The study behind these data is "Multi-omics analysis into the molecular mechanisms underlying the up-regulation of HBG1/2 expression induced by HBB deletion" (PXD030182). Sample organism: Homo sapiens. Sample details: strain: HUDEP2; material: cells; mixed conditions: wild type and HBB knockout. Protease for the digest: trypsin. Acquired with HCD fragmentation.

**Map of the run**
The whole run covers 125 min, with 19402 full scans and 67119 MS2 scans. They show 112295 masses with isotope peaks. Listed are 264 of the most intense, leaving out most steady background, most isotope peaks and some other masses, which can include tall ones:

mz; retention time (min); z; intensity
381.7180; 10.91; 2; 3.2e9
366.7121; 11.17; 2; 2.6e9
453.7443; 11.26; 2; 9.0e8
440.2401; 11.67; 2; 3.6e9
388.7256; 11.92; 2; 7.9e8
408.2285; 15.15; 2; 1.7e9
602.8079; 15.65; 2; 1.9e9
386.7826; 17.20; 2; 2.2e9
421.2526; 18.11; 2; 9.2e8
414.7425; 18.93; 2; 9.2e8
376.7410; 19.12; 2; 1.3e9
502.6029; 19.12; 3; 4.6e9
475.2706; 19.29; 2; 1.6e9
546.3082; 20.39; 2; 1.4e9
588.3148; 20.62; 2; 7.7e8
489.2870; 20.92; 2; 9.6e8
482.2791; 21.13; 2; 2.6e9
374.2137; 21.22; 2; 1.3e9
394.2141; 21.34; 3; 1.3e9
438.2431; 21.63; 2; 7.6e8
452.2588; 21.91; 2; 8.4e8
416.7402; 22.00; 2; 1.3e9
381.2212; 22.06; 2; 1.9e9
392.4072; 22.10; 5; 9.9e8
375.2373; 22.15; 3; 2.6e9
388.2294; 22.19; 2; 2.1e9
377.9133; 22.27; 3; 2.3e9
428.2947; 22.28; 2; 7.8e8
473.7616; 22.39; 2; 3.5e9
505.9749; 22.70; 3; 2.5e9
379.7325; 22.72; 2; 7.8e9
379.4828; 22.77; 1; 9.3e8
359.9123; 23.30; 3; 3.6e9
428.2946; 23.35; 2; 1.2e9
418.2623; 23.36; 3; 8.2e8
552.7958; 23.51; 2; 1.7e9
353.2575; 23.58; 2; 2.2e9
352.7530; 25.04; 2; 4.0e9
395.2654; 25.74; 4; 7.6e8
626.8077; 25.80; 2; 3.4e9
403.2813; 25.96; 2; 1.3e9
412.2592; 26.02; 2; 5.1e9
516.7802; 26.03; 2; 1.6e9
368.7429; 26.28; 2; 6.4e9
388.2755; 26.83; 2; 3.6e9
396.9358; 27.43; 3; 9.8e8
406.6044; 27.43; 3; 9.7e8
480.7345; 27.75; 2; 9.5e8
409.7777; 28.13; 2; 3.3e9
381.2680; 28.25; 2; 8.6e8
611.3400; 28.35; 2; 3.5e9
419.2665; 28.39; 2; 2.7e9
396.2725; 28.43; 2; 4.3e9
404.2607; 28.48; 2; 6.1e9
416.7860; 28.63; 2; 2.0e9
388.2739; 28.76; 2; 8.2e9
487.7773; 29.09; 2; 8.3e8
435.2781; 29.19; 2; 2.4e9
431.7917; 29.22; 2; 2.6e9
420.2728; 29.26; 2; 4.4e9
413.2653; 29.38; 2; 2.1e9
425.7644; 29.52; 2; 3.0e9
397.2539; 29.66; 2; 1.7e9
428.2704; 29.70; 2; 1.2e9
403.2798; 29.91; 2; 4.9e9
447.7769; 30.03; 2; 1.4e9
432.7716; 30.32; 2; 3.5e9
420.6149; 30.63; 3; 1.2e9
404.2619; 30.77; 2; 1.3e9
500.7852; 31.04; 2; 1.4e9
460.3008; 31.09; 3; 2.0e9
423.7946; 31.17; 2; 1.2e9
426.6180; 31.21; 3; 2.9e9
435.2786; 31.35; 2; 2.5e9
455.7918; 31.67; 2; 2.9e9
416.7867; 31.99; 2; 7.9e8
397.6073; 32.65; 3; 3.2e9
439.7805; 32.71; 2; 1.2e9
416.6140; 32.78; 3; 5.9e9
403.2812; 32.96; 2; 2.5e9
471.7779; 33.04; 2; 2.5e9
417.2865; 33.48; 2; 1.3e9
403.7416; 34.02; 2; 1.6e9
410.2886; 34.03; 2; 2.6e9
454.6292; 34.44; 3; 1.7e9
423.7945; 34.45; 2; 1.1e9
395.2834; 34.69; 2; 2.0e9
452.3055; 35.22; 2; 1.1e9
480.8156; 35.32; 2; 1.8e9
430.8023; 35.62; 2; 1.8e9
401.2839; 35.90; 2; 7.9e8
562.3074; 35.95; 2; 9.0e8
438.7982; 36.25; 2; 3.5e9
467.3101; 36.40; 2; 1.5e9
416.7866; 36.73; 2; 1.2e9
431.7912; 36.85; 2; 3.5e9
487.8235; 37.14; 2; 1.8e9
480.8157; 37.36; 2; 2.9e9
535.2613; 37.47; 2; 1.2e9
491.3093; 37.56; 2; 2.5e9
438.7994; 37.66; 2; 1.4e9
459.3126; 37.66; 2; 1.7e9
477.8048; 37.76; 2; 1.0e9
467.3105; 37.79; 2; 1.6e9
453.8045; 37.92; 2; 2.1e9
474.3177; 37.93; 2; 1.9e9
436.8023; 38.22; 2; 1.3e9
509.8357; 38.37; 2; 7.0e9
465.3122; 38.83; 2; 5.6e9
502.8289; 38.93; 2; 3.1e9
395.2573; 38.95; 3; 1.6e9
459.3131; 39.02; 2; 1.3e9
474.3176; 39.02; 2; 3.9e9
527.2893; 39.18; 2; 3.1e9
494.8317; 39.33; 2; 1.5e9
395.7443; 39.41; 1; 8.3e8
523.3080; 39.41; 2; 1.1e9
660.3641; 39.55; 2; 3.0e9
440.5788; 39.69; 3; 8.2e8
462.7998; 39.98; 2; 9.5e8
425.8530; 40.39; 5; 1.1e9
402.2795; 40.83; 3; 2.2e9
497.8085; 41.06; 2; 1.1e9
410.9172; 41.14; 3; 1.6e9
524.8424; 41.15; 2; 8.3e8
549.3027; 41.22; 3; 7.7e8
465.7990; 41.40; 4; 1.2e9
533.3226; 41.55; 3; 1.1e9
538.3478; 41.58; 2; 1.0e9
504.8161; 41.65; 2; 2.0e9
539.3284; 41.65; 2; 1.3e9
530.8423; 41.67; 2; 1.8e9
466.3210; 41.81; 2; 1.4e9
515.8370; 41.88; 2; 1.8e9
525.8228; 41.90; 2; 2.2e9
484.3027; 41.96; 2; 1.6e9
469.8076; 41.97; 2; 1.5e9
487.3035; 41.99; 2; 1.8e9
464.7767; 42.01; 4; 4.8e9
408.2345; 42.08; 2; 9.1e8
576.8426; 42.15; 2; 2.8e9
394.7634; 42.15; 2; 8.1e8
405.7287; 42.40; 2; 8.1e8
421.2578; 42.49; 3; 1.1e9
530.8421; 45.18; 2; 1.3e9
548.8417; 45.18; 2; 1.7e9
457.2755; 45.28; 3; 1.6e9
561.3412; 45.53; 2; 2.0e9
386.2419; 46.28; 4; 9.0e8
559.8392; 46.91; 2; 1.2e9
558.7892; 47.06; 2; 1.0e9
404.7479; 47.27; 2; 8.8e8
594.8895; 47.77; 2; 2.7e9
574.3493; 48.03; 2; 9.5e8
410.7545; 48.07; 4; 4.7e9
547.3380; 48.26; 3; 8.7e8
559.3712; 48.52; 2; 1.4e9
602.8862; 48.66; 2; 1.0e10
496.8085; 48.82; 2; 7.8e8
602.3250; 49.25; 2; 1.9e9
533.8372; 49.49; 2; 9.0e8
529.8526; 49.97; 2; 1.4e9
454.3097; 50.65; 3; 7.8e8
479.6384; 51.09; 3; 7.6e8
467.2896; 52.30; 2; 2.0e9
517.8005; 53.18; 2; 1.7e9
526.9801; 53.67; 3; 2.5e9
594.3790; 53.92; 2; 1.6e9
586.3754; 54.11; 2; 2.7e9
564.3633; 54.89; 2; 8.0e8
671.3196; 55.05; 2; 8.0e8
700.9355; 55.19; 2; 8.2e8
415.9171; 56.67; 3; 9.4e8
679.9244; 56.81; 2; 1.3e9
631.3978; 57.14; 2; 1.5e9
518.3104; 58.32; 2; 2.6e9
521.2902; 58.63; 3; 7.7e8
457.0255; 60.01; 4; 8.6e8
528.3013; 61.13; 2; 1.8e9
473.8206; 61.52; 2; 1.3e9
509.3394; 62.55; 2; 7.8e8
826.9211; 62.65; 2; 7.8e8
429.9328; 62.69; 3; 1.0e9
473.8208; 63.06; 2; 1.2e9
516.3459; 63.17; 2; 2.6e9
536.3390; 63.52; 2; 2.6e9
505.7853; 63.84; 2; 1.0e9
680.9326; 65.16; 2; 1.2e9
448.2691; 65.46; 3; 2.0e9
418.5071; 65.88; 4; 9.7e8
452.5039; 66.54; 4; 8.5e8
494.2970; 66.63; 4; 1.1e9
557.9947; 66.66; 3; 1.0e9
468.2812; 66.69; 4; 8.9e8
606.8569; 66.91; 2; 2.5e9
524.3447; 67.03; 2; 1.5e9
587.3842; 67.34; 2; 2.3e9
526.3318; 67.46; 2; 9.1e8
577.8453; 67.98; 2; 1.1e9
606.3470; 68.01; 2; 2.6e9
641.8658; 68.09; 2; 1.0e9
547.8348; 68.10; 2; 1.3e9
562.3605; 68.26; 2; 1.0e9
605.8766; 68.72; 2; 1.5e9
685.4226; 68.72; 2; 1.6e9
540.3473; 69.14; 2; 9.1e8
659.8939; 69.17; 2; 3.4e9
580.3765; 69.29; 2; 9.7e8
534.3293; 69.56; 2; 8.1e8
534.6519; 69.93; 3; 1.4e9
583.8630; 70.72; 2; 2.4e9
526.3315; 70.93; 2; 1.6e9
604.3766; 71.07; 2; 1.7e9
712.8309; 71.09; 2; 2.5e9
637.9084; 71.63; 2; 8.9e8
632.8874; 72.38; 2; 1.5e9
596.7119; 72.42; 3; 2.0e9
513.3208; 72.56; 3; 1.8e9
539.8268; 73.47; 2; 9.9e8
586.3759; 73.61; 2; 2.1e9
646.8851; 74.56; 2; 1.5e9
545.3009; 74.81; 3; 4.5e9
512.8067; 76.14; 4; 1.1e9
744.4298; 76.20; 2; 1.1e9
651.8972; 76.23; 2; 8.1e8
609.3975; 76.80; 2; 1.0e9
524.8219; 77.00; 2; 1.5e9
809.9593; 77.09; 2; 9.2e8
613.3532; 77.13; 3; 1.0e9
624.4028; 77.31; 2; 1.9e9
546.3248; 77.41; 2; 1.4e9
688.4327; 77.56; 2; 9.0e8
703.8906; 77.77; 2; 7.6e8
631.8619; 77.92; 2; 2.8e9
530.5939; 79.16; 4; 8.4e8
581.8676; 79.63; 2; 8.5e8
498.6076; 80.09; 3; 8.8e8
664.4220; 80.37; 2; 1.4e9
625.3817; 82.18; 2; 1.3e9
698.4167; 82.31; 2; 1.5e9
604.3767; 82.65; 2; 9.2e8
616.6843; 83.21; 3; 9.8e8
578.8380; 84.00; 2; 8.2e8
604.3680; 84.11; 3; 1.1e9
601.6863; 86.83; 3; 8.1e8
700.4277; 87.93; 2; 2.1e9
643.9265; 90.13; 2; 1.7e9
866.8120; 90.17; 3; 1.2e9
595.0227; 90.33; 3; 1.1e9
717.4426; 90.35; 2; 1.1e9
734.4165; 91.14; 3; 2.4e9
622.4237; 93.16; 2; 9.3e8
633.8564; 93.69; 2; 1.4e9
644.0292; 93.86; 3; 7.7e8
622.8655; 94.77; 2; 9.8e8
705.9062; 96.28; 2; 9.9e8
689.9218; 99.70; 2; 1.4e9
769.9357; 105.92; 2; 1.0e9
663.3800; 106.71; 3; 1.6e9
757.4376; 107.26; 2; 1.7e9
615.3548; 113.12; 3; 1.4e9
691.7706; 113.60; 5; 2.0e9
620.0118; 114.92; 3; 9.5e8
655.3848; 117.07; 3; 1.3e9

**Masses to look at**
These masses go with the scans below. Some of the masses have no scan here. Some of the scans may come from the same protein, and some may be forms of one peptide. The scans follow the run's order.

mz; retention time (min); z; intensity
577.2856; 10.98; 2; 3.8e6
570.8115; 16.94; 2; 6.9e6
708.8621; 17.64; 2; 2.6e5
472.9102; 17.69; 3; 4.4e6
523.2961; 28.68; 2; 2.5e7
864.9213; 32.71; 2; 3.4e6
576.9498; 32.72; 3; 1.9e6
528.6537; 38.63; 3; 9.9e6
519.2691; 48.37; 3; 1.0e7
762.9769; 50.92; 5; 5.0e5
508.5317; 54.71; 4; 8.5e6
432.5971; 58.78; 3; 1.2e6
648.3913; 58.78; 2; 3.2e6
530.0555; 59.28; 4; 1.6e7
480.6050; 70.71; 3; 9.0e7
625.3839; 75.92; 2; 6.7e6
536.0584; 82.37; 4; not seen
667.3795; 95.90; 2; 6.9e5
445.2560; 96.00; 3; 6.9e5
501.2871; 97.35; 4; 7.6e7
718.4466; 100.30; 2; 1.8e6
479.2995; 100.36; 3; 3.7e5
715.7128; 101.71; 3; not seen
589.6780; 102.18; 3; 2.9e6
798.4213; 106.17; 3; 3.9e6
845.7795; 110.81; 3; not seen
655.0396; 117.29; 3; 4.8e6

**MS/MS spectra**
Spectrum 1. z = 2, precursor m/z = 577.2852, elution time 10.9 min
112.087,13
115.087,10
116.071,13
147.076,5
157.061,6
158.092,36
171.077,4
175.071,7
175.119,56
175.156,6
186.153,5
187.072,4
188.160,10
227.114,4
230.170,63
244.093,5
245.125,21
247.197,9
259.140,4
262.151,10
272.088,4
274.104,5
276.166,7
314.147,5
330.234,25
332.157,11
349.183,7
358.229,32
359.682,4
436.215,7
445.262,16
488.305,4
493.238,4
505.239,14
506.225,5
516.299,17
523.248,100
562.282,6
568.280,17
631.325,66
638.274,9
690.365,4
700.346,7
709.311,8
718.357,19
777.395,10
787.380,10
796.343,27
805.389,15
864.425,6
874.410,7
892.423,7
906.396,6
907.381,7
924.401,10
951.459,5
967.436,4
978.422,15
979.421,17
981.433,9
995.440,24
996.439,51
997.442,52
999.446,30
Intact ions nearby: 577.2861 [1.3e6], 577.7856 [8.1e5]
Peaks accounted for:
112.087,imm(R-NH3)
147.076,internal SS-CO
157.061,internal SS-H2O
158.092,y1-NH3
175.071,internal SS
175.119,y1
187.072,internal AD
230.170,intact tag
245.125,y2-NH3
262.151,y2
274.104,internal SAD
330.234,a1
332.157,y3-NH3
349.183,y3
358.229,b1
436.215,y4
445.262,b2
488.305,a3
505.239,y5-H2O
506.225,y5-NH3
516.299,b3
523.248,y5
568.280,precursor-H2O^2+
631.325,b4
638.274,y6
690.365,a5
700.346,b5-H2O
709.311,y7
718.357,b5
777.395,a6
787.380,b6-H2O
796.343,y8
805.389,b6
864.425,a7
874.410,b7-H2O
892.423,b7
ID: (tmt)-QSADSSSSR
Posterior probability: 0.99
Other contenders: none
Source protein: Apoptotic chromatin condensation inducer in the nucleus (ACIN1, Q9UKV3)

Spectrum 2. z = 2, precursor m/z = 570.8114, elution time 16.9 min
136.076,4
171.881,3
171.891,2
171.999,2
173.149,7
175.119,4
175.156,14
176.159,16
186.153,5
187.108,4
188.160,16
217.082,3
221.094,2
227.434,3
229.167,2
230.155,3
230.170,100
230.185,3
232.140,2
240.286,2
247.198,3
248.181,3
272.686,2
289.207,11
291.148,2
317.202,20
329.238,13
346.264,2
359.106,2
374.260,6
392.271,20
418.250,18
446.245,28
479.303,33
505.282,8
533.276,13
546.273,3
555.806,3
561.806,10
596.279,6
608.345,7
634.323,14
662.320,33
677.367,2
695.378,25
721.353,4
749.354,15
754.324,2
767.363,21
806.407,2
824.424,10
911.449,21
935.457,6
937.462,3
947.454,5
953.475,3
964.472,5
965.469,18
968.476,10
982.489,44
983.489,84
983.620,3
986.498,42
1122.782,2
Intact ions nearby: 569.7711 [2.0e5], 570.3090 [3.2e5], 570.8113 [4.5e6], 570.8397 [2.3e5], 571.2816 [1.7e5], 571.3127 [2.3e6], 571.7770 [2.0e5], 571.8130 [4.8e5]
Peaks accounted for:
175.119,y1
230.170,intact tag
289.207,a1
317.202,b1
418.250,b2
505.282,b3
634.323,b4
721.353,b5
947.454,b7-NH3
ID: (tmt)-STSESRSR with an M+2 precursor
Posterior probability: 0.60
Other contenders: none
Source protein: Apoptotic chromatin condensation inducer in the nucleus (ACIN1, Q9UKV3), if the peptide is right

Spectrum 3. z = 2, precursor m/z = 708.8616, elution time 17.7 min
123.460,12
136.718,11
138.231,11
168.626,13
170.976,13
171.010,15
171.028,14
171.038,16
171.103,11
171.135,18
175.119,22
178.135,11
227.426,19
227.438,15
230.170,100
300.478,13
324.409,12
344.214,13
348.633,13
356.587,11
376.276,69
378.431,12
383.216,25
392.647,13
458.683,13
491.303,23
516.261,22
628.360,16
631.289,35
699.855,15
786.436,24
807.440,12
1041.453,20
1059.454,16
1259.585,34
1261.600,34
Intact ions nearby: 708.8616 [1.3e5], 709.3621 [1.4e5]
Peaks accounted for:
230.170,intact tag
344.214,b1
376.276,y1
491.303,y2
516.261,b3
628.360,y3
631.289,b4
699.855,precursor-H2O^2+
786.436,y5
1041.453,b8
ID: (tmt)-NGDDGTHDK(tmt)
Posterior probability: 0.99
Other contenders: none
Source protein: Apoptotic chromatin condensation inducer in the nucleus (ACIN1, Q9UKV3)

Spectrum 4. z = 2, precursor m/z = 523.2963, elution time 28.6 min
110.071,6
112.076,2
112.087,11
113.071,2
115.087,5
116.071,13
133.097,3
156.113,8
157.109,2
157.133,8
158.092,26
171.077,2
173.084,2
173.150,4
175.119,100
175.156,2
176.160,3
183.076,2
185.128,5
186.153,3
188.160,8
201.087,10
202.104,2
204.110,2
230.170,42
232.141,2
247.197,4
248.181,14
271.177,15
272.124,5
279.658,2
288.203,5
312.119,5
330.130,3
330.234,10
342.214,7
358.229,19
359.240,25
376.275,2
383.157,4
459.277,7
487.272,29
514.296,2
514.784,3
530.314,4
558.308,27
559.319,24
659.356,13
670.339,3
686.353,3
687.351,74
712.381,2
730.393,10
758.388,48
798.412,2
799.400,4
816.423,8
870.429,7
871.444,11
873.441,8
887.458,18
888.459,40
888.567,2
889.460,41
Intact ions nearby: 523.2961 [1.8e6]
Peaks accounted for:
112.087,imm(R-NH3)
157.109,y1-H2O
157.133,internal AL-CO
158.092,y1-NH3
175.119,y1
183.076,internal EA-H2O
185.128,internal AL
201.087,internal EA
230.170,intact tag
271.177,y2-NH3
272.124,internal AEA
288.203,y2
312.119,internal EAE-H2O
330.130,internal EAE
330.234,a1
342.214,y3-NH3
358.229,b1
359.240,y3
459.277,a2
487.272,b2
514.296,precursor-H2O^2+
514.784,precursor-NH3^2+
530.314,a3
558.308,b3
559.319,y5
659.356,a4
687.351,b4
730.393,a5
758.388,b5
ID: (tmt)-QEAEALR
Posterior probability: 0.40
Other contenders: (tmt)-QEAEAIR - 0.40
Source protein: Centrosomal protein CCDC61 (CCDC61, Q9Y6R9) (or a close relative)

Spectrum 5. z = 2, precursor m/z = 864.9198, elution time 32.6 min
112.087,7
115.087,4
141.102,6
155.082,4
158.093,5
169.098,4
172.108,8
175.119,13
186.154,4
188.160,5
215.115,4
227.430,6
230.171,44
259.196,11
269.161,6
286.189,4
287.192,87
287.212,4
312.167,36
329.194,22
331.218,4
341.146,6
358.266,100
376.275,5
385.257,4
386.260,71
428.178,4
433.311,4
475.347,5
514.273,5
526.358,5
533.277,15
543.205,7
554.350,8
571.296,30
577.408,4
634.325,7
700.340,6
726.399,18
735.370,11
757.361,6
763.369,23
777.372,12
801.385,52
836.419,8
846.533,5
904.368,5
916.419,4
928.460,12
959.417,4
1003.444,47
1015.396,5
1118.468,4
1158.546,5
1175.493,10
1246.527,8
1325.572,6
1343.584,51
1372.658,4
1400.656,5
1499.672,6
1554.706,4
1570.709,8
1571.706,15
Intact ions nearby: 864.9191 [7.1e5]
Peaks accounted for:
112.087,imm(R-NH3)
141.102,internal PA-CO
155.082,internal PG
158.093,y1-NH3
169.098,internal PA
175.119,y1
215.115,y2-NH3
230.171,intact tag
259.196,a1
287.192,b1
312.167,y3-NH3
329.194,y3
341.146,internal PAGN(deam)
358.266,a2
386.260,b2
428.178,internal PAGN(deam)S
514.273,y5
526.358,a4
543.205,internal PAGN(deam)SD
554.350,b4
571.296,y6
700.340,y7
726.399,b6
801.385,y8
916.419,y9
928.460,b8
1003.444,y10
1118.468,y11
1158.546,b10
1175.493,y12
1246.527,y13
1325.572,y14-H2O
1343.584,y14
1372.658,a13
1400.656,b13
ID: (tmt)-GVPAGN(deam)SDTEGGQPGR
Posterior probability: 0.99
Other contenders: none
Source protein: Apoptotic chromatin condensation inducer in the nucleus (ACIN1, Q9UKV3)

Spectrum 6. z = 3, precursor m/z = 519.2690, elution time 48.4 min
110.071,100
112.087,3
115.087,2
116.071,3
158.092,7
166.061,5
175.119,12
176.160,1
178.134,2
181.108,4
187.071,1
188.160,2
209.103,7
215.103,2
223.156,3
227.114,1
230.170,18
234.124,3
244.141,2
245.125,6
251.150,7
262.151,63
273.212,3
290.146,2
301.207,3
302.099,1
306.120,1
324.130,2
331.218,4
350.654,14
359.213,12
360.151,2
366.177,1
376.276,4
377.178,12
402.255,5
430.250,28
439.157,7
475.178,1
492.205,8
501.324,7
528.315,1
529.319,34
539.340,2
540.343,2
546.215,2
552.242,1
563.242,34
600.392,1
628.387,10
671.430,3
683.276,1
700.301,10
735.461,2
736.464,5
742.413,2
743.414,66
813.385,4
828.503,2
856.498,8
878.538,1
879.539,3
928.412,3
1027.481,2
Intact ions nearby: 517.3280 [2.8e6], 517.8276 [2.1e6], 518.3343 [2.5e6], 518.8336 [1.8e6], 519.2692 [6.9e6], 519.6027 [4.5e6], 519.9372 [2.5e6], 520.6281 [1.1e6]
Peaks accounted for:
110.071,imm(H)
112.087,imm(R-NH3)
158.092,y1-NH3
175.119,y1
181.108,internal HA-CO
187.071,internal AD
209.103,internal HA
215.103,internal VD
223.156,internal LH-CO
230.170,intact tag
244.141,y2-H2O
245.125,y2-NH3
251.150,internal LH
262.151,y2
302.099,internal ADD
324.130,internal HAD
331.218,a1
350.654,y6^2+
359.213,b1
360.151,y3-NH3
366.177,internal DLH
377.178,y3
402.255,a2
430.250,b2
439.157,internal HADD
475.178,y4-NH3
492.205,y4
501.324,a3
529.319,b3
546.215,y5-NH3
563.242,y5
600.392,a4
628.387,b4
683.276,y6-NH3
700.301,y6
743.414,b5
813.385,y7
828.503,a6
856.498,b6
928.412,y8
1027.481,y9
ID: (tmt)-EAVVDLHADDSR
Posterior probability: 0.99
Other contenders: none
Source protein: Apoptotic chromatin condensation inducer in the nucleus (ACIN1, Q9UKV3)

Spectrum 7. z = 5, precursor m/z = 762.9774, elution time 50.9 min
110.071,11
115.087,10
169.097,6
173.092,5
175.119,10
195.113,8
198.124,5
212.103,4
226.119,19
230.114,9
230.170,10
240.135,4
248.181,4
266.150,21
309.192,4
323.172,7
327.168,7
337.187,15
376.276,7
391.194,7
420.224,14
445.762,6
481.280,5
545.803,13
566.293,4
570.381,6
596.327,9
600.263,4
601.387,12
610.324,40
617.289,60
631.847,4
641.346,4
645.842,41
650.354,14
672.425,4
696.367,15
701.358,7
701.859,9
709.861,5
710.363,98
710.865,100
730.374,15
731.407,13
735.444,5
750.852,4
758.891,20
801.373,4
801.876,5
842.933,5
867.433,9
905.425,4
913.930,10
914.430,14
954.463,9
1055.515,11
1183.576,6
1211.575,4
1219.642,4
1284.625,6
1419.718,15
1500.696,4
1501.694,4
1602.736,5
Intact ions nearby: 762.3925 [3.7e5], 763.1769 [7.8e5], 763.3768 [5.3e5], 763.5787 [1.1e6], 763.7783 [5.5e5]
Peaks accounted for:
110.071,imm(H)
169.097,internal PA
173.092,internal AT
175.119,y1
195.113,internal PP
198.124,internal QP-CO
212.103,internal TQ-H2O
226.119,internal QP
230.114,internal TQ
230.170,intact tag
240.135,internal PAA
266.150,internal PPA
327.168,internal TQP
337.187,internal PPAA
391.194,y3
445.762,b3^2+
481.280,b4^2+
545.803,b5^2+
566.293,internal PPAATQ
600.263,y5-NH3
610.324,b6^2+
617.289,y5
645.842,b7^2+
701.358,b8-H2O^2+
701.859,b8-H2O^2+ M+1
710.363,b8^2+
710.865,b8^2+ M+1
730.374,y6
750.852,y13^2+
758.891,b9^2+
801.373,y14^2+
801.876,y14^2+ M+1
842.933,b11^2+
867.433,y7
905.425,y16-NH3^2+
913.930,y16^2+
914.430,y16^2+ M+1
954.463,y8
1055.515,y9
1183.576,y10
1219.642,b6
1284.625,y11
1419.718,b8
1500.696,y13
1501.694,y13 M+1
ID: [+229.1629]-K[+229.1629]C[+71.0371]EAEEAEPPAATQPQTSETQTSHLPESER
Posterior probability: 0.90
Other contenders: none
Source protein: Apoptotic chromatin condensation inducer in the nucleus (ACIN1, Q9UKV3)

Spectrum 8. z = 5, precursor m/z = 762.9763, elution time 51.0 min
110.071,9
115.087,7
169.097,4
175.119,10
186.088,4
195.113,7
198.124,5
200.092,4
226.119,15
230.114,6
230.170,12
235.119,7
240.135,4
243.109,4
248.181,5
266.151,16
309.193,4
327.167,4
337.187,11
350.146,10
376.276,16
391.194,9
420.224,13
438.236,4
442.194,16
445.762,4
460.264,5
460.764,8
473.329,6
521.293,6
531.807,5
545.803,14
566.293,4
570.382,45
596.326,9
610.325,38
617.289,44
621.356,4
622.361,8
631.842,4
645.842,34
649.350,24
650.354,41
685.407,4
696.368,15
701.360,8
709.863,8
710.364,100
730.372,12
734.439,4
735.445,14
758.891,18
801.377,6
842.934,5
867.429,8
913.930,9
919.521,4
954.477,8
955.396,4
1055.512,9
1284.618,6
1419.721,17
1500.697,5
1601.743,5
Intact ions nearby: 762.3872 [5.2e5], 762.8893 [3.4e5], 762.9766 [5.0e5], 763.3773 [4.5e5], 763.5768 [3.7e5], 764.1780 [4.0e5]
Same precursor as scan 7 and at about the same time. Recurring here: that scan's y5, y6, y7, y9, y11, y13, y14^2+ and y16^2+.
Peaks accounted for:
110.071,imm(H)
169.097,internal PA
175.119,y1
195.113,internal PP
198.124,internal QP-CO
226.119,internal QP
230.114,internal TQ
230.170,intact tag
240.135,internal PAA
266.151,internal PPA
327.167,internal TQP
337.187,internal PPAA
391.194,y3
438.236,internal PPAAT
445.762,b3^2+
545.803,b5^2+
566.293,internal PPAATQ
610.325,b6^2+
617.289,y5
645.842,b7^2+
701.360,b8-H2O^2+
710.364,b8^2+
730.372,y6
758.891,b9^2+
801.377,y14^2+
842.934,b11^2+
867.429,y7
913.930,y16^2+
1055.512,y9
1284.618,y11
1419.721,b8
1500.697,y13
1601.743,y14
ID: [+229.1629]-K[+229.1629]C[+71.0371]EAEEAEPPAATQPQTSETQTSHLPESER
Posterior probability: 0.90
Other contenders: none
Source protein: Apoptotic chromatin condensation inducer in the nucleus (ACIN1, Q9UKV3)

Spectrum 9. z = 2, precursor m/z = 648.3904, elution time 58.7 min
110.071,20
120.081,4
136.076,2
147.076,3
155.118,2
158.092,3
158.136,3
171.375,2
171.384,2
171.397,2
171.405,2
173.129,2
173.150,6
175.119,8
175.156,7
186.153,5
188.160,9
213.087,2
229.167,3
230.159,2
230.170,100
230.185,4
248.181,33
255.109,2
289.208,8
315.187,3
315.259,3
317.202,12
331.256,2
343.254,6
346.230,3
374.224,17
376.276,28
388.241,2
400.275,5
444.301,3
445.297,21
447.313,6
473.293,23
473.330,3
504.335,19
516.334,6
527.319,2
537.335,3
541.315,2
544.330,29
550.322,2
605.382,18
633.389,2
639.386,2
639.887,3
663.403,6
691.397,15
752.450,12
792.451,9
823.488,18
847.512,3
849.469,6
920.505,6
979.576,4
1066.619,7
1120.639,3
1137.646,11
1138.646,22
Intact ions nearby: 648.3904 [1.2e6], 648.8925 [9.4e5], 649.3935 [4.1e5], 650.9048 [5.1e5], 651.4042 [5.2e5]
Peaks accounted for:
120.081,imm(F)
230.170,intact tag
289.208,a1
317.202,b1
346.230,a2
374.224,b2
376.276,y1
445.297,a3
447.313,y2
473.293,b3
504.335,y3
516.334,a4
544.330,b4
605.382,y4
639.386,precursor-H2O^2+
639.887,precursor-H2O^2+ M+1
663.403,a5
691.397,b5
752.450,y5
792.451,b6
823.488,y6
849.469,b7
920.505,b8
979.576,y8
ID: (tmt)-SGVAFTGAK(tmt)
Posterior probability: 0.99
Other contenders: none
Source protein: Thymidylate kinase (DTYMK, P23919)

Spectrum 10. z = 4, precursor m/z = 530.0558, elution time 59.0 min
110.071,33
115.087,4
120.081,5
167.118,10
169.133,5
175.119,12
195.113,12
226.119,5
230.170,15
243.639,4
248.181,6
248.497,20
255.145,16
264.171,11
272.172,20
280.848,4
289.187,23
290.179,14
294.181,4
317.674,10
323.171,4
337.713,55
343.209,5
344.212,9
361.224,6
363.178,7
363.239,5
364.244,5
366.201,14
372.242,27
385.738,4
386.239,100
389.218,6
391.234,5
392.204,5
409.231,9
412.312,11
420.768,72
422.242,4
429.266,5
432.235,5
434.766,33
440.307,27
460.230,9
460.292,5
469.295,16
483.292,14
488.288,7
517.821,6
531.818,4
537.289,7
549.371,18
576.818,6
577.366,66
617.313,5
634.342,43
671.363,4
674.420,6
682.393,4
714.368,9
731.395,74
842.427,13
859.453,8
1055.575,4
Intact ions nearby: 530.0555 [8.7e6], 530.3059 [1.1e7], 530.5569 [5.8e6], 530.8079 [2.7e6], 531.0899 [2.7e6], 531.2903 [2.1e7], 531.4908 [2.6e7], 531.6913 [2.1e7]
Peaks accounted for:
110.071,imm(H)
167.118,internal PP-CO
175.119,y1
195.113,internal PP
226.119,internal QP
230.170,intact tag
255.145,y2-NH3
272.172,y2
289.187,b3^2+
294.181,internal PPV
317.674,y5^2+
323.171,internal QPP
337.713,b4^2+
363.178,internal PQH
366.201,y6^2+
386.239,b5^2+
389.218,internal PPPP
391.234,internal PPPV
392.204,y3-NH3
409.231,y3
412.312,a2
422.242,internal PPVQ
434.766,b6^2+
440.307,b2
460.230,internal PPQH
483.292,b7^2+
488.288,internal PPPPV
531.818,b8^2+
537.289,y4
549.371,a3
576.818,y10^2+
577.366,b3
617.313,y5-NH3
634.342,y5
674.420,b4
714.368,y6-NH3
731.395,y6
842.427,y7-NH3
859.453,y7
1055.575,y9
ID: (tmt)-PLHPPPPPPVQPPQHPR
Posterior probability: 0.99
Other contenders: none
Source protein: Apoptotic chromatin condensation inducer in the nucleus (ACIN1, Q9UKV3)

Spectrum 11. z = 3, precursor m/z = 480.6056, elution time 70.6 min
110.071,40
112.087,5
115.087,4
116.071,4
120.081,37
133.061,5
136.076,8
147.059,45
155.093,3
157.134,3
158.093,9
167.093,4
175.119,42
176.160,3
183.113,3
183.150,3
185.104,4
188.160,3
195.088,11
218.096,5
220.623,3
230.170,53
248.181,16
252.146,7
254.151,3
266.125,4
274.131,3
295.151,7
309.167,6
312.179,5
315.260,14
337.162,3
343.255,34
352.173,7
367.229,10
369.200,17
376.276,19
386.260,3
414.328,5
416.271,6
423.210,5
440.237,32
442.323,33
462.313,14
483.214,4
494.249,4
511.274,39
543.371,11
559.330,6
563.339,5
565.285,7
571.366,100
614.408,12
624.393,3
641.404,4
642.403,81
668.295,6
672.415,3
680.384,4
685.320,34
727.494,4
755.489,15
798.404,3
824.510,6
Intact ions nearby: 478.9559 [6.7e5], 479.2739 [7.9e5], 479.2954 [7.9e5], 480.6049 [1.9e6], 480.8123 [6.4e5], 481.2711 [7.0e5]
Peaks accounted for:
110.071,imm(H)
112.087,imm(R-NH3)
158.093,y1-NH3
167.093,internal GH-CO
175.119,y1
185.104,y3^2+
195.088,internal GH
220.623,y4^2+
230.170,intact tag
266.125,internal AGH
295.151,y2-NH3
312.179,y2
315.260,a1
337.162,internal AAGH
343.255,b1
352.173,y3-NH3
369.200,y3
414.328,a2
423.210,y4-NH3
440.237,y4
442.323,b2
494.249,y5-NH3
511.274,y5
543.371,a3
571.366,b3
614.408,a4
624.393,b4-H2O
642.403,b4
668.295,y6-NH3
685.320,y6
727.494,a5
755.489,b5
798.404,y7
ID: [+229.1629]-LVEALC[+71.0371]AAGHR
Posterior probability: 0.90
Other contenders: none
Source protein: Thymidylate kinase (DTYMK, P23919)

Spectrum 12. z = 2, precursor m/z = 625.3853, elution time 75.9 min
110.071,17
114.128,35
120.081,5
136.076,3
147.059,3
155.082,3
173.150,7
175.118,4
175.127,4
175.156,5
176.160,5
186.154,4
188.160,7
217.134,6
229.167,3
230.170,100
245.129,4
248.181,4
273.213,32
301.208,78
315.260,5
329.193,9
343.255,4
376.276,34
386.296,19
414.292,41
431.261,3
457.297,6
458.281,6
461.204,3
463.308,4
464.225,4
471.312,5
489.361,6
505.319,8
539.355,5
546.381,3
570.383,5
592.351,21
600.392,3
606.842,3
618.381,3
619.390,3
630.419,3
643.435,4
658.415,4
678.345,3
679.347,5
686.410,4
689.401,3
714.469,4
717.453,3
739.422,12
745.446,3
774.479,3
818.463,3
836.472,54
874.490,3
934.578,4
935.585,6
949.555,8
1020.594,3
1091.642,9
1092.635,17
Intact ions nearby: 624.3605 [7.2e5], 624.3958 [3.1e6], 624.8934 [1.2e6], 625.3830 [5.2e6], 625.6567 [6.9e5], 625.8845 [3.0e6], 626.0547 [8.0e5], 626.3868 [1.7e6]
Peaks accounted for:
120.081,imm(F)
217.134,internal PF-CO
230.170,intact tag
245.129,internal PF
273.213,a1
301.208,b1
376.276,y1
386.296,a2
414.292,b2
461.204,internal PFSE
505.319,y2
592.351,y3
630.419,a4
658.415,b4
717.453,a5
739.422,y4
745.446,b5
818.463,y5-H2O
836.472,y5
874.490,b6
949.555,y6
ID: (tmt)-ALPFSEK(tmt)
Posterior probability: 0.99
Other contenders: none
Source protein: Mitotic deacetylase-associated SANT domain protein (MIDEAS, Q6PJG2)

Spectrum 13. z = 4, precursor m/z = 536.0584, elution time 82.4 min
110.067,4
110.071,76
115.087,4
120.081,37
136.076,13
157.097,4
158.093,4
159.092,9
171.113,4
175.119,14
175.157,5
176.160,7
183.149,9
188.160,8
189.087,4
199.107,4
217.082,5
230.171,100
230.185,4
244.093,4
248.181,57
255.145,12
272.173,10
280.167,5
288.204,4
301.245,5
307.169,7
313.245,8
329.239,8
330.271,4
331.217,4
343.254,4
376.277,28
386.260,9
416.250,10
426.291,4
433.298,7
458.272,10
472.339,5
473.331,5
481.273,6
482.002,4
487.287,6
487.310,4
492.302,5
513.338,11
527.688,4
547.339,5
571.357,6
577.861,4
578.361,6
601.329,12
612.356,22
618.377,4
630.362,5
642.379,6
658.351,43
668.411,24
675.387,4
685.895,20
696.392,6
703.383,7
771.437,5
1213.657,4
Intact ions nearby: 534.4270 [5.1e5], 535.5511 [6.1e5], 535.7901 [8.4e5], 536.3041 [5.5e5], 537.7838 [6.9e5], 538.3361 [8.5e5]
Peaks accounted for:
158.093,y1-NH3
159.092,imm(W)
175.119,y1
230.171,intact tag
255.145,y2-NH3
272.173,y2
416.250,b1
458.272,y4
487.287,b2
513.338,y7^2+
571.357,y5
577.861,y8^2+
578.361,y8^2+ M+1
601.329,b3
642.379,y9^2+
658.351,b4
668.411,y6
685.895,y10^2+
703.383,internal SEEK(tmt)
771.437,b5
ID: (tmt)-WANGLSEEK(tmt)PLSVPR
Posterior probability: 0.99
Other contenders: none
Source protein: Transmembrane protein 161A (TMEM161A, Q9NX61)

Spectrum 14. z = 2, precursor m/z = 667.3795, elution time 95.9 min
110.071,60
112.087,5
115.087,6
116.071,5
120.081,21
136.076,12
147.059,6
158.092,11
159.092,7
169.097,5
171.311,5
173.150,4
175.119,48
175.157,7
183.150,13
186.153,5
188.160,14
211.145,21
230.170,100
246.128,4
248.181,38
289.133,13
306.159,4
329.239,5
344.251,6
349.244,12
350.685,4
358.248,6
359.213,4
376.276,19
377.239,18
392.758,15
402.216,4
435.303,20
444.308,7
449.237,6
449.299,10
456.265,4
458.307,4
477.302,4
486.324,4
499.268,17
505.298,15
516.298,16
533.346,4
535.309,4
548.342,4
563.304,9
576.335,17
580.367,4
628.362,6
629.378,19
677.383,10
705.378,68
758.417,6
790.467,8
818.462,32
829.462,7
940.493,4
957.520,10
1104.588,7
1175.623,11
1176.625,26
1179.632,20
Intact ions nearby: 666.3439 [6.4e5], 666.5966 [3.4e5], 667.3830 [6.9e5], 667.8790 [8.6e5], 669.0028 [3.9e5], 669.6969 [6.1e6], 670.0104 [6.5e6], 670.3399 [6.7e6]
Peaks accounted for:
112.087,imm(R-NH3)
120.081,imm(F)
158.092,y1-NH3
175.119,y1
230.170,intact tag
289.133,y2-NH3
306.159,y2
349.244,a1
377.239,b1
402.216,y3-NH3
477.302,a2
499.268,y4-NH3
505.298,b2
516.298,y4
548.342,a3
576.335,b3
629.378,y5
677.383,a4
705.378,b4
758.417,y6
790.467,a5
818.462,b5
829.462,y7
940.493,y8-NH3
957.520,y8
ID: (tmt)-FQAEIPLMR
Posterior probability: 0.99
Other contenders: none
Source protein: Mitotic deacetylase-associated SANT domain protein (MIDEAS, Q6PJG2)

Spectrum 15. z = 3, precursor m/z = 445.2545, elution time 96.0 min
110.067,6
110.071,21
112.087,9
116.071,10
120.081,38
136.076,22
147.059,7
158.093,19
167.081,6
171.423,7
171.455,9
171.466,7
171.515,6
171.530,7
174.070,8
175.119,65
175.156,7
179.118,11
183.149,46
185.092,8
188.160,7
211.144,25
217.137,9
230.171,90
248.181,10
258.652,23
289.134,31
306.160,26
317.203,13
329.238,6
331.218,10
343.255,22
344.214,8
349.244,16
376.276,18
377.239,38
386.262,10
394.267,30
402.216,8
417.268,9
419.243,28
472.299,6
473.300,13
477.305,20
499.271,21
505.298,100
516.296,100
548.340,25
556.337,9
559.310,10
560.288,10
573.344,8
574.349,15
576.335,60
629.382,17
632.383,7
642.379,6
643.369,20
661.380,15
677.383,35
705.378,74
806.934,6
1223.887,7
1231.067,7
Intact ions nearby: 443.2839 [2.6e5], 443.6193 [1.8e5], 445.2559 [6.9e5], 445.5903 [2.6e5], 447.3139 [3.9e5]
The same neutral mass as scan 14, at another charge and at about the same time. The peaks in common include that scan's b1, b2, b3, b4, y1, y2, y4 and y5.
Peaks accounted for:
112.087,imm(R-NH3)
120.081,imm(F)
158.093,y1-NH3
175.119,y1
183.149,internal IP-CO
211.144,internal IP
230.171,intact tag
258.652,y4^2+
289.134,y2-NH3
306.160,y2
349.244,a1
377.239,b1
402.216,y3-NH3
419.243,y3
477.305,a2
499.271,y4-NH3
505.298,b2
516.296,y4
548.340,a3
559.310,b3-NH3
576.335,b3
629.382,y5
677.383,a4
705.378,b4
ID: (tmt)-FQAEIPLMR
Posterior probability: 0.99
Other contenders: none
Source protein: Mitotic deacetylase-associated SANT domain protein (MIDEAS, Q6PJG2)

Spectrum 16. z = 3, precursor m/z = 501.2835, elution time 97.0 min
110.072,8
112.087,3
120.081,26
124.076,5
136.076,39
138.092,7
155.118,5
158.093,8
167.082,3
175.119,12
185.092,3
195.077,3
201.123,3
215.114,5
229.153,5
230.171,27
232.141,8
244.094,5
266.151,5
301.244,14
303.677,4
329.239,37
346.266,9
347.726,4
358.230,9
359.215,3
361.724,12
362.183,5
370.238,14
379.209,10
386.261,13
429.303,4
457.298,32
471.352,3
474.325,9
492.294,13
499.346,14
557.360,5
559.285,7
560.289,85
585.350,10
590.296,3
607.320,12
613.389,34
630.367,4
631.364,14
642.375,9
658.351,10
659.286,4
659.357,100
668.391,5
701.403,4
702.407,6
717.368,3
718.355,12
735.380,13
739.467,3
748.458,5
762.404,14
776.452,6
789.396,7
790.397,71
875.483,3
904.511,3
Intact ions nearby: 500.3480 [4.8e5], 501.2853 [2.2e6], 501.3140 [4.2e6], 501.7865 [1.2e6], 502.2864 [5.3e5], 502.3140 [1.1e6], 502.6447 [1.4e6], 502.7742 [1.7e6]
Peaks accounted for: nothing assigned
ID: no reliable match

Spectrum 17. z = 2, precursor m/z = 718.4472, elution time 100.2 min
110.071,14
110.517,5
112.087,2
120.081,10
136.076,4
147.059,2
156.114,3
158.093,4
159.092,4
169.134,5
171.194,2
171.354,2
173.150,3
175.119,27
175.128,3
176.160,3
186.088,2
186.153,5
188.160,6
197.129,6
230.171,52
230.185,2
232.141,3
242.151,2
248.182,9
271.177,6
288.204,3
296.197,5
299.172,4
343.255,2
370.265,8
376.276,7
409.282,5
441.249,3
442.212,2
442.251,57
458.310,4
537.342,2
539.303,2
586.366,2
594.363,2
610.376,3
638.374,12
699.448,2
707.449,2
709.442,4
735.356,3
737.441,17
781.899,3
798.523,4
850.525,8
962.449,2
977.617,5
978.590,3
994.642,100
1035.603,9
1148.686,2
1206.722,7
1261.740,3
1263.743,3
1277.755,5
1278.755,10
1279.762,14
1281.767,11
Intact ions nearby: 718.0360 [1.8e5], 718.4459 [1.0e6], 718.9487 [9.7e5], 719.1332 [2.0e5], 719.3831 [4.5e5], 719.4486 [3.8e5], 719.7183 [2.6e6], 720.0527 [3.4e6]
Peaks accounted for:
112.087,imm(R-NH3)
158.093,y1-NH3
169.134,internal PV-CO
175.119,y1
186.088,internal QG
197.129,internal PV
230.171,intact tag
242.151,internal LQ
271.177,y2-NH3
288.204,y2
296.197,internal PVV
299.172,internal LQG
409.282,internal PVVL
442.251,b2
458.310,y4
537.342,internal PVVLQ
539.303,b3
586.366,y5
594.363,internal PVVLQG
610.376,a4
638.374,b4
699.448,y6
709.442,precursor-H2O^2+
737.441,b5
798.523,y7
850.525,b6
977.617,y9-NH3
978.590,b7
994.642,y9
1035.603,b8
1148.686,b9
ID: (tmt)-PDPVVLQGIIR
Posterior probability: 0.99
Other contenders: none
Source protein: Centrosomal protein CCDC61 (CCDC61, Q9Y6R9)

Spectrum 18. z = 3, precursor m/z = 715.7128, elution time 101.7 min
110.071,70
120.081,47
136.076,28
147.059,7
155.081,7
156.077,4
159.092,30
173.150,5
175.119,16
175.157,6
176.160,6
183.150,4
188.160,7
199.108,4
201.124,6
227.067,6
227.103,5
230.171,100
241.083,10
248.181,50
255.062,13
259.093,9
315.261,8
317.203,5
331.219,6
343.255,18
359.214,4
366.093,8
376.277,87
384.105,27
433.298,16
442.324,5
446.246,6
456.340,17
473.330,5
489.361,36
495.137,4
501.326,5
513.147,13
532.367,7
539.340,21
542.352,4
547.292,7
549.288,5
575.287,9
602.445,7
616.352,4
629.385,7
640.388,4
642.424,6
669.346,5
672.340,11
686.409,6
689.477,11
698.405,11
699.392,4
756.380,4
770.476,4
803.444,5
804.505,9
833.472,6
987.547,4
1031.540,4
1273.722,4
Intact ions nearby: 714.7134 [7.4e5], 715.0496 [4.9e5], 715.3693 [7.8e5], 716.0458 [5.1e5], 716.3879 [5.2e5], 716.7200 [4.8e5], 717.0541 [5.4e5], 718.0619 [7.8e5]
Peaks accounted for:
120.081,imm(F)
136.076,imm(Y)
230.171,intact tag
331.219,b1
376.277,y1
473.330,a3
501.326,b3
539.340,y2
629.385,b4
640.388,y3
1031.540,b7
ID: [+229.1629]-TVAQC[+71.0371]VEFYYTYK[+229.1629] with an M+1 precursor
Posterior probability: 0.90
Other contenders: none
Source protein: Mitotic deacetylase-associated SANT domain protein (MIDEAS, Q6PJG2)

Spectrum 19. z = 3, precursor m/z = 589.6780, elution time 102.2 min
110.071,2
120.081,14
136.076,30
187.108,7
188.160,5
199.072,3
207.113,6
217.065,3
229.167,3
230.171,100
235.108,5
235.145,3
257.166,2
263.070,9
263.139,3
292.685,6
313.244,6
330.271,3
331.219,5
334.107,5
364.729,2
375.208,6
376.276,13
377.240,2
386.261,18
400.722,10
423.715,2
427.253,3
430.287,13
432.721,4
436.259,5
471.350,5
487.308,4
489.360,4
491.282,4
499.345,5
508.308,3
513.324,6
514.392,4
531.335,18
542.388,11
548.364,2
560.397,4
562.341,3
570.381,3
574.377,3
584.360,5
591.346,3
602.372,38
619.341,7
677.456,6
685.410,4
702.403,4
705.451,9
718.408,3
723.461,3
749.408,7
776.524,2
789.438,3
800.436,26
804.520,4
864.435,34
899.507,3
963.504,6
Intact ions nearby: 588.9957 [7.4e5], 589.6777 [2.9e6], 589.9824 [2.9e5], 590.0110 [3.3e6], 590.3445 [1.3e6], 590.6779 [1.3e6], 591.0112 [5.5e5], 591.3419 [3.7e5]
Peaks accounted for: nothing assigned
ID: not identified

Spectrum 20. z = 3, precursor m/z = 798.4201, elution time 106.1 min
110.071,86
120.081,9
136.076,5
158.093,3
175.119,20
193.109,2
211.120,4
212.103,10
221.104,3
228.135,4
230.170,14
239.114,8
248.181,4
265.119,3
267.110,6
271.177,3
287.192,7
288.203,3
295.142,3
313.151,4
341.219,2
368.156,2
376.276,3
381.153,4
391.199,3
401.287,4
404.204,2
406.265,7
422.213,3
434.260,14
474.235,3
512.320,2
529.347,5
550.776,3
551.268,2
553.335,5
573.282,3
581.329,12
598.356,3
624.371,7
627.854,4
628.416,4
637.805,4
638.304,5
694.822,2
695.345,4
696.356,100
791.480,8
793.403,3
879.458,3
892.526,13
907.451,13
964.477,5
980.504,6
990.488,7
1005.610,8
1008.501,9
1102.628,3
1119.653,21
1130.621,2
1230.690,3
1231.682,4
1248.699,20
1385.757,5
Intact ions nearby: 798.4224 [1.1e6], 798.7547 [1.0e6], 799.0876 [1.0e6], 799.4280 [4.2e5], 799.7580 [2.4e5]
Peaks accounted for:
110.071,imm(H)
120.081,imm(F)
136.076,imm(Y)
158.093,y1-NH3
175.119,y1
211.120,internal TH-CO
212.103,internal PN
221.104,internal TH-H2O
228.135,internal NL
230.170,intact tag
239.114,internal TH
265.119,internal TY
267.110,internal HE
271.177,y2-NH3
287.192,b1
288.203,y2
295.142,internal FF
313.151,internal PNT
341.219,internal VQL
368.156,internal THE
381.153,internal HEN
391.199,internal YVQ
401.287,y3
406.265,a2
434.260,b2
512.320,y4-NH3
529.347,y4
553.335,a3
573.282,b8^2+
581.329,b3
628.416,y5
637.805,b9^2+
638.304,b9^2+ M+1
694.822,b10^2+
696.356,b4
791.480,y6
793.403,b5
879.458,a6
892.526,y7
907.451,b6
980.504,y16^2+
990.488,b7-H2O
1005.610,y8
1008.501,b7
1102.628,y9-NH3
1119.653,y9
1230.690,y10-H2O
1248.699,y10
1385.757,y11
ID: (tmt)-GFFDPNTHENLTYVQLLR
Posterior probability: 0.99
Other contenders: none
Source protein: Epiplakin (EPPK1, P58107)

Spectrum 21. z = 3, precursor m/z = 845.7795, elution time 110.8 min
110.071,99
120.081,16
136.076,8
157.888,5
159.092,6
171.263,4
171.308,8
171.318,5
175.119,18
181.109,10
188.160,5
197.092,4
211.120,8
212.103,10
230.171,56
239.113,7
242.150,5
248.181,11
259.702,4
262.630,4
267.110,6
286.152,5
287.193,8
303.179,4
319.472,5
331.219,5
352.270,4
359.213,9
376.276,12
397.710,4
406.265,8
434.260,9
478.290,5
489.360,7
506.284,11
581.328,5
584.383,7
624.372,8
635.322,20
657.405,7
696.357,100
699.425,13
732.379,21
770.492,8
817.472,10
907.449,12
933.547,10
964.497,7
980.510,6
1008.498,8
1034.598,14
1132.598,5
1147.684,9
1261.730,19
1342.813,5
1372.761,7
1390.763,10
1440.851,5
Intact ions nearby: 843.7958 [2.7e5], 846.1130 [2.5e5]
Peaks accounted for:
110.071,imm(H)
120.081,imm(F)
136.076,imm(Y)
175.119,y1
211.120,internal TH-CO
212.103,internal PN
230.171,intact tag
239.113,internal TH
242.150,internal LQ
267.110,internal HE
286.152,y2-NH3
287.193,b1
303.179,y2
406.265,a2
434.260,b2
581.328,b3
657.405,y5
696.357,b4
770.492,y6
907.449,b6
933.547,y7
980.510,a7
1008.498,b7
1034.598,y8
1147.684,y9
1261.730,y10
1372.761,y11-H2O
1390.763,y11
ID: (tmt)-GFFDPNTHENLTYLQLLQR
Posterior probability: 0.99
Other contenders: none
Source protein: Epiplakin (EPPK1, P58107)

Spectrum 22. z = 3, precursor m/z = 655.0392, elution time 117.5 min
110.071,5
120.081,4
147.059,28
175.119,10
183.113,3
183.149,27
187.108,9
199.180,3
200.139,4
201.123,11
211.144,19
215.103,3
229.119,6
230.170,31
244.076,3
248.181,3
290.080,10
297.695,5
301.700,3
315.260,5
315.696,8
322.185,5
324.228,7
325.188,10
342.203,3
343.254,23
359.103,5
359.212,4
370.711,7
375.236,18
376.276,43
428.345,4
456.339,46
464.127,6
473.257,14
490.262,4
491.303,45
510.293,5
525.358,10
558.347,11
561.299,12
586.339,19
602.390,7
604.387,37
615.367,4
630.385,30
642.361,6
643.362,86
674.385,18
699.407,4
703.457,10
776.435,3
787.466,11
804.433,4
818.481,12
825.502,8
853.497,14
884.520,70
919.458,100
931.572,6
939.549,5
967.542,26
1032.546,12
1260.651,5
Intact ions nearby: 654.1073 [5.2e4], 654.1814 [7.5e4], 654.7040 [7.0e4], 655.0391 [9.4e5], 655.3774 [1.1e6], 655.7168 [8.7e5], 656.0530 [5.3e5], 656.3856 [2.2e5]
Peaks accounted for:
230.170,intact tag
315.260,a1
342.203,internal DIL
343.254,b1
376.276,y1
428.345,a2
456.339,b2
464.127,internal C[+71.0371]C[+71.0371]D
491.303,y2
602.390,a3
604.387,y3
630.385,b3
703.457,y4
776.435,a4
804.433,b4
818.481,y5
919.458,b5
931.572,y6
1032.546,b6
1260.651,b8
ID: [+229.1629]-LIC[+71.0371]C[+71.0371]DILDVLDK[+229.1629]
Posterior probability: 0.90
Other contenders: none
Source protein: 14-3-3 protein epsilon (YWHAE, P62258)
Probable second peptide in the scan: (tmt)-EGGLGPLNIPLLADVTR (3+), giving y1 175.119, y3 375.236, b3 473.257, y4 490.262, y5 561.299, b4 586.339, b5 643.362, y6 674.385, y7 787.466, b7 853.497, y8 884.520, b8 967.542

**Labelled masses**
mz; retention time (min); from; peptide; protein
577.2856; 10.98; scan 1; (tmt)-QSADSSSSR; ACIN1
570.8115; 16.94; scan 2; (tmt)-STSESRSR with an M+2 precursor (uncertain); ACIN1, if the peptide is right
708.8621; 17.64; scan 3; (tmt)-NGDDGTHDK(tmt); ACIN1
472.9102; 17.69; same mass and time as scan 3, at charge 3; (tmt)-NGDDGTHDK(tmt); ACIN1
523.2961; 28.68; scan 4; (tmt)-QEAEALR (I or L uncertain); CCDC61 (or a close relative)
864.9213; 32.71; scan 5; (tmt)-GVPAGN(deam)SDTEGGQPGR; ACIN1
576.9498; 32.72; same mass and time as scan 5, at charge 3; (tmt)-GVPAGN(deam)SDTEGGQPGR; ACIN1
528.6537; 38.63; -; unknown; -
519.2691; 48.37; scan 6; (tmt)-EAVVDLHADDSR; ACIN1
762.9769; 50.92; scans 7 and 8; [+229.1629]-K[+229.1629]C[+71.0371]EAEEAEPPAATQPQTSETQTSHLPESER; ACIN1
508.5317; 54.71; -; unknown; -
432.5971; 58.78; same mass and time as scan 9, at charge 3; (tmt)-SGVAFTGAK(tmt); DTYMK
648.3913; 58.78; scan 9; (tmt)-SGVAFTGAK(tmt); DTYMK
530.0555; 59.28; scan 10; (tmt)-PLHPPPPPPVQPPQHPR; ACIN1
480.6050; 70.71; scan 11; [+229.1629]-LVEALC[+71.0371]AAGHR; DTYMK
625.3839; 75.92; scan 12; (tmt)-ALPFSEK(tmt); MIDEAS
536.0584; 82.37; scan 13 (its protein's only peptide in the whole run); (tmt)-WANGLSEEK(tmt)PLSVPR; TMEM161A (rests on one peptide)
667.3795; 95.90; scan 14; (tmt)-FQAEIPLMR; MIDEAS
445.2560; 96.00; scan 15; (tmt)-FQAEIPLMR; MIDEAS
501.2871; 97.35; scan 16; unknown; -
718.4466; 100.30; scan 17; (tmt)-PDPVVLQGIIR; CCDC61
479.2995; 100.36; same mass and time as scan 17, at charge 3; (tmt)-PDPVVLQGIIR; CCDC61
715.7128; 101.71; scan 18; [+229.1629]-TVAQC[+71.0371]VEFYYTYK[+229.1629] with an M+1 precursor; MIDEAS
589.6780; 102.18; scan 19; unknown; -
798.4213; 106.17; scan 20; (tmt)-GFFDPNTHENLTYVQLLR; EPPK1
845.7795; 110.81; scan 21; (tmt)-GFFDPNTHENLTYLQLLQR; EPPK1
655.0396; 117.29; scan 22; [+229.1629]-LIC[+71.0371]C[+71.0371]DILDVLDK[+229.1629]; YWHAE

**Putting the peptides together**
- Scans 1, 3, 5, 6, 7, 8 and 10: 6 peptides of Apoptotic chromatin condensation inducer in the nucleus (ACIN1, Q9UKV3). These scans cover residues 572-580, 732-761, 832-847, 885-896, 905-913 and 1116-1132 of its 1341 residues. Scan 2 may belong here too.
- Scans 4 and 17: 2 peptides of Centrosomal protein CCDC61 (CCDC61, Q9Y6R9). These scans cover residues 143-153 and 214-220 of its 512 residues. 1 of the peptides could also come from a close relative.
- Scans 9 and 11: 2 peptides of Thymidylate kinase (DTYMK, P23919). These scans cover residues 26-36 and 101-109 of its 212 residues.
- Scans 12, 14, 15 and 18: 3 peptides of Mitotic deacetylase-associated SANT domain protein (MIDEAS, Q6PJG2). These scans cover residues 729-737, 863-875 and 1015-1021 of its 1045 residues.
- Scans 20 and 21: 2 peptides of Epiplakin (EPPK1, P58107). These scans cover residues 2385-2402 and 5053-5071 of its 5088 residues.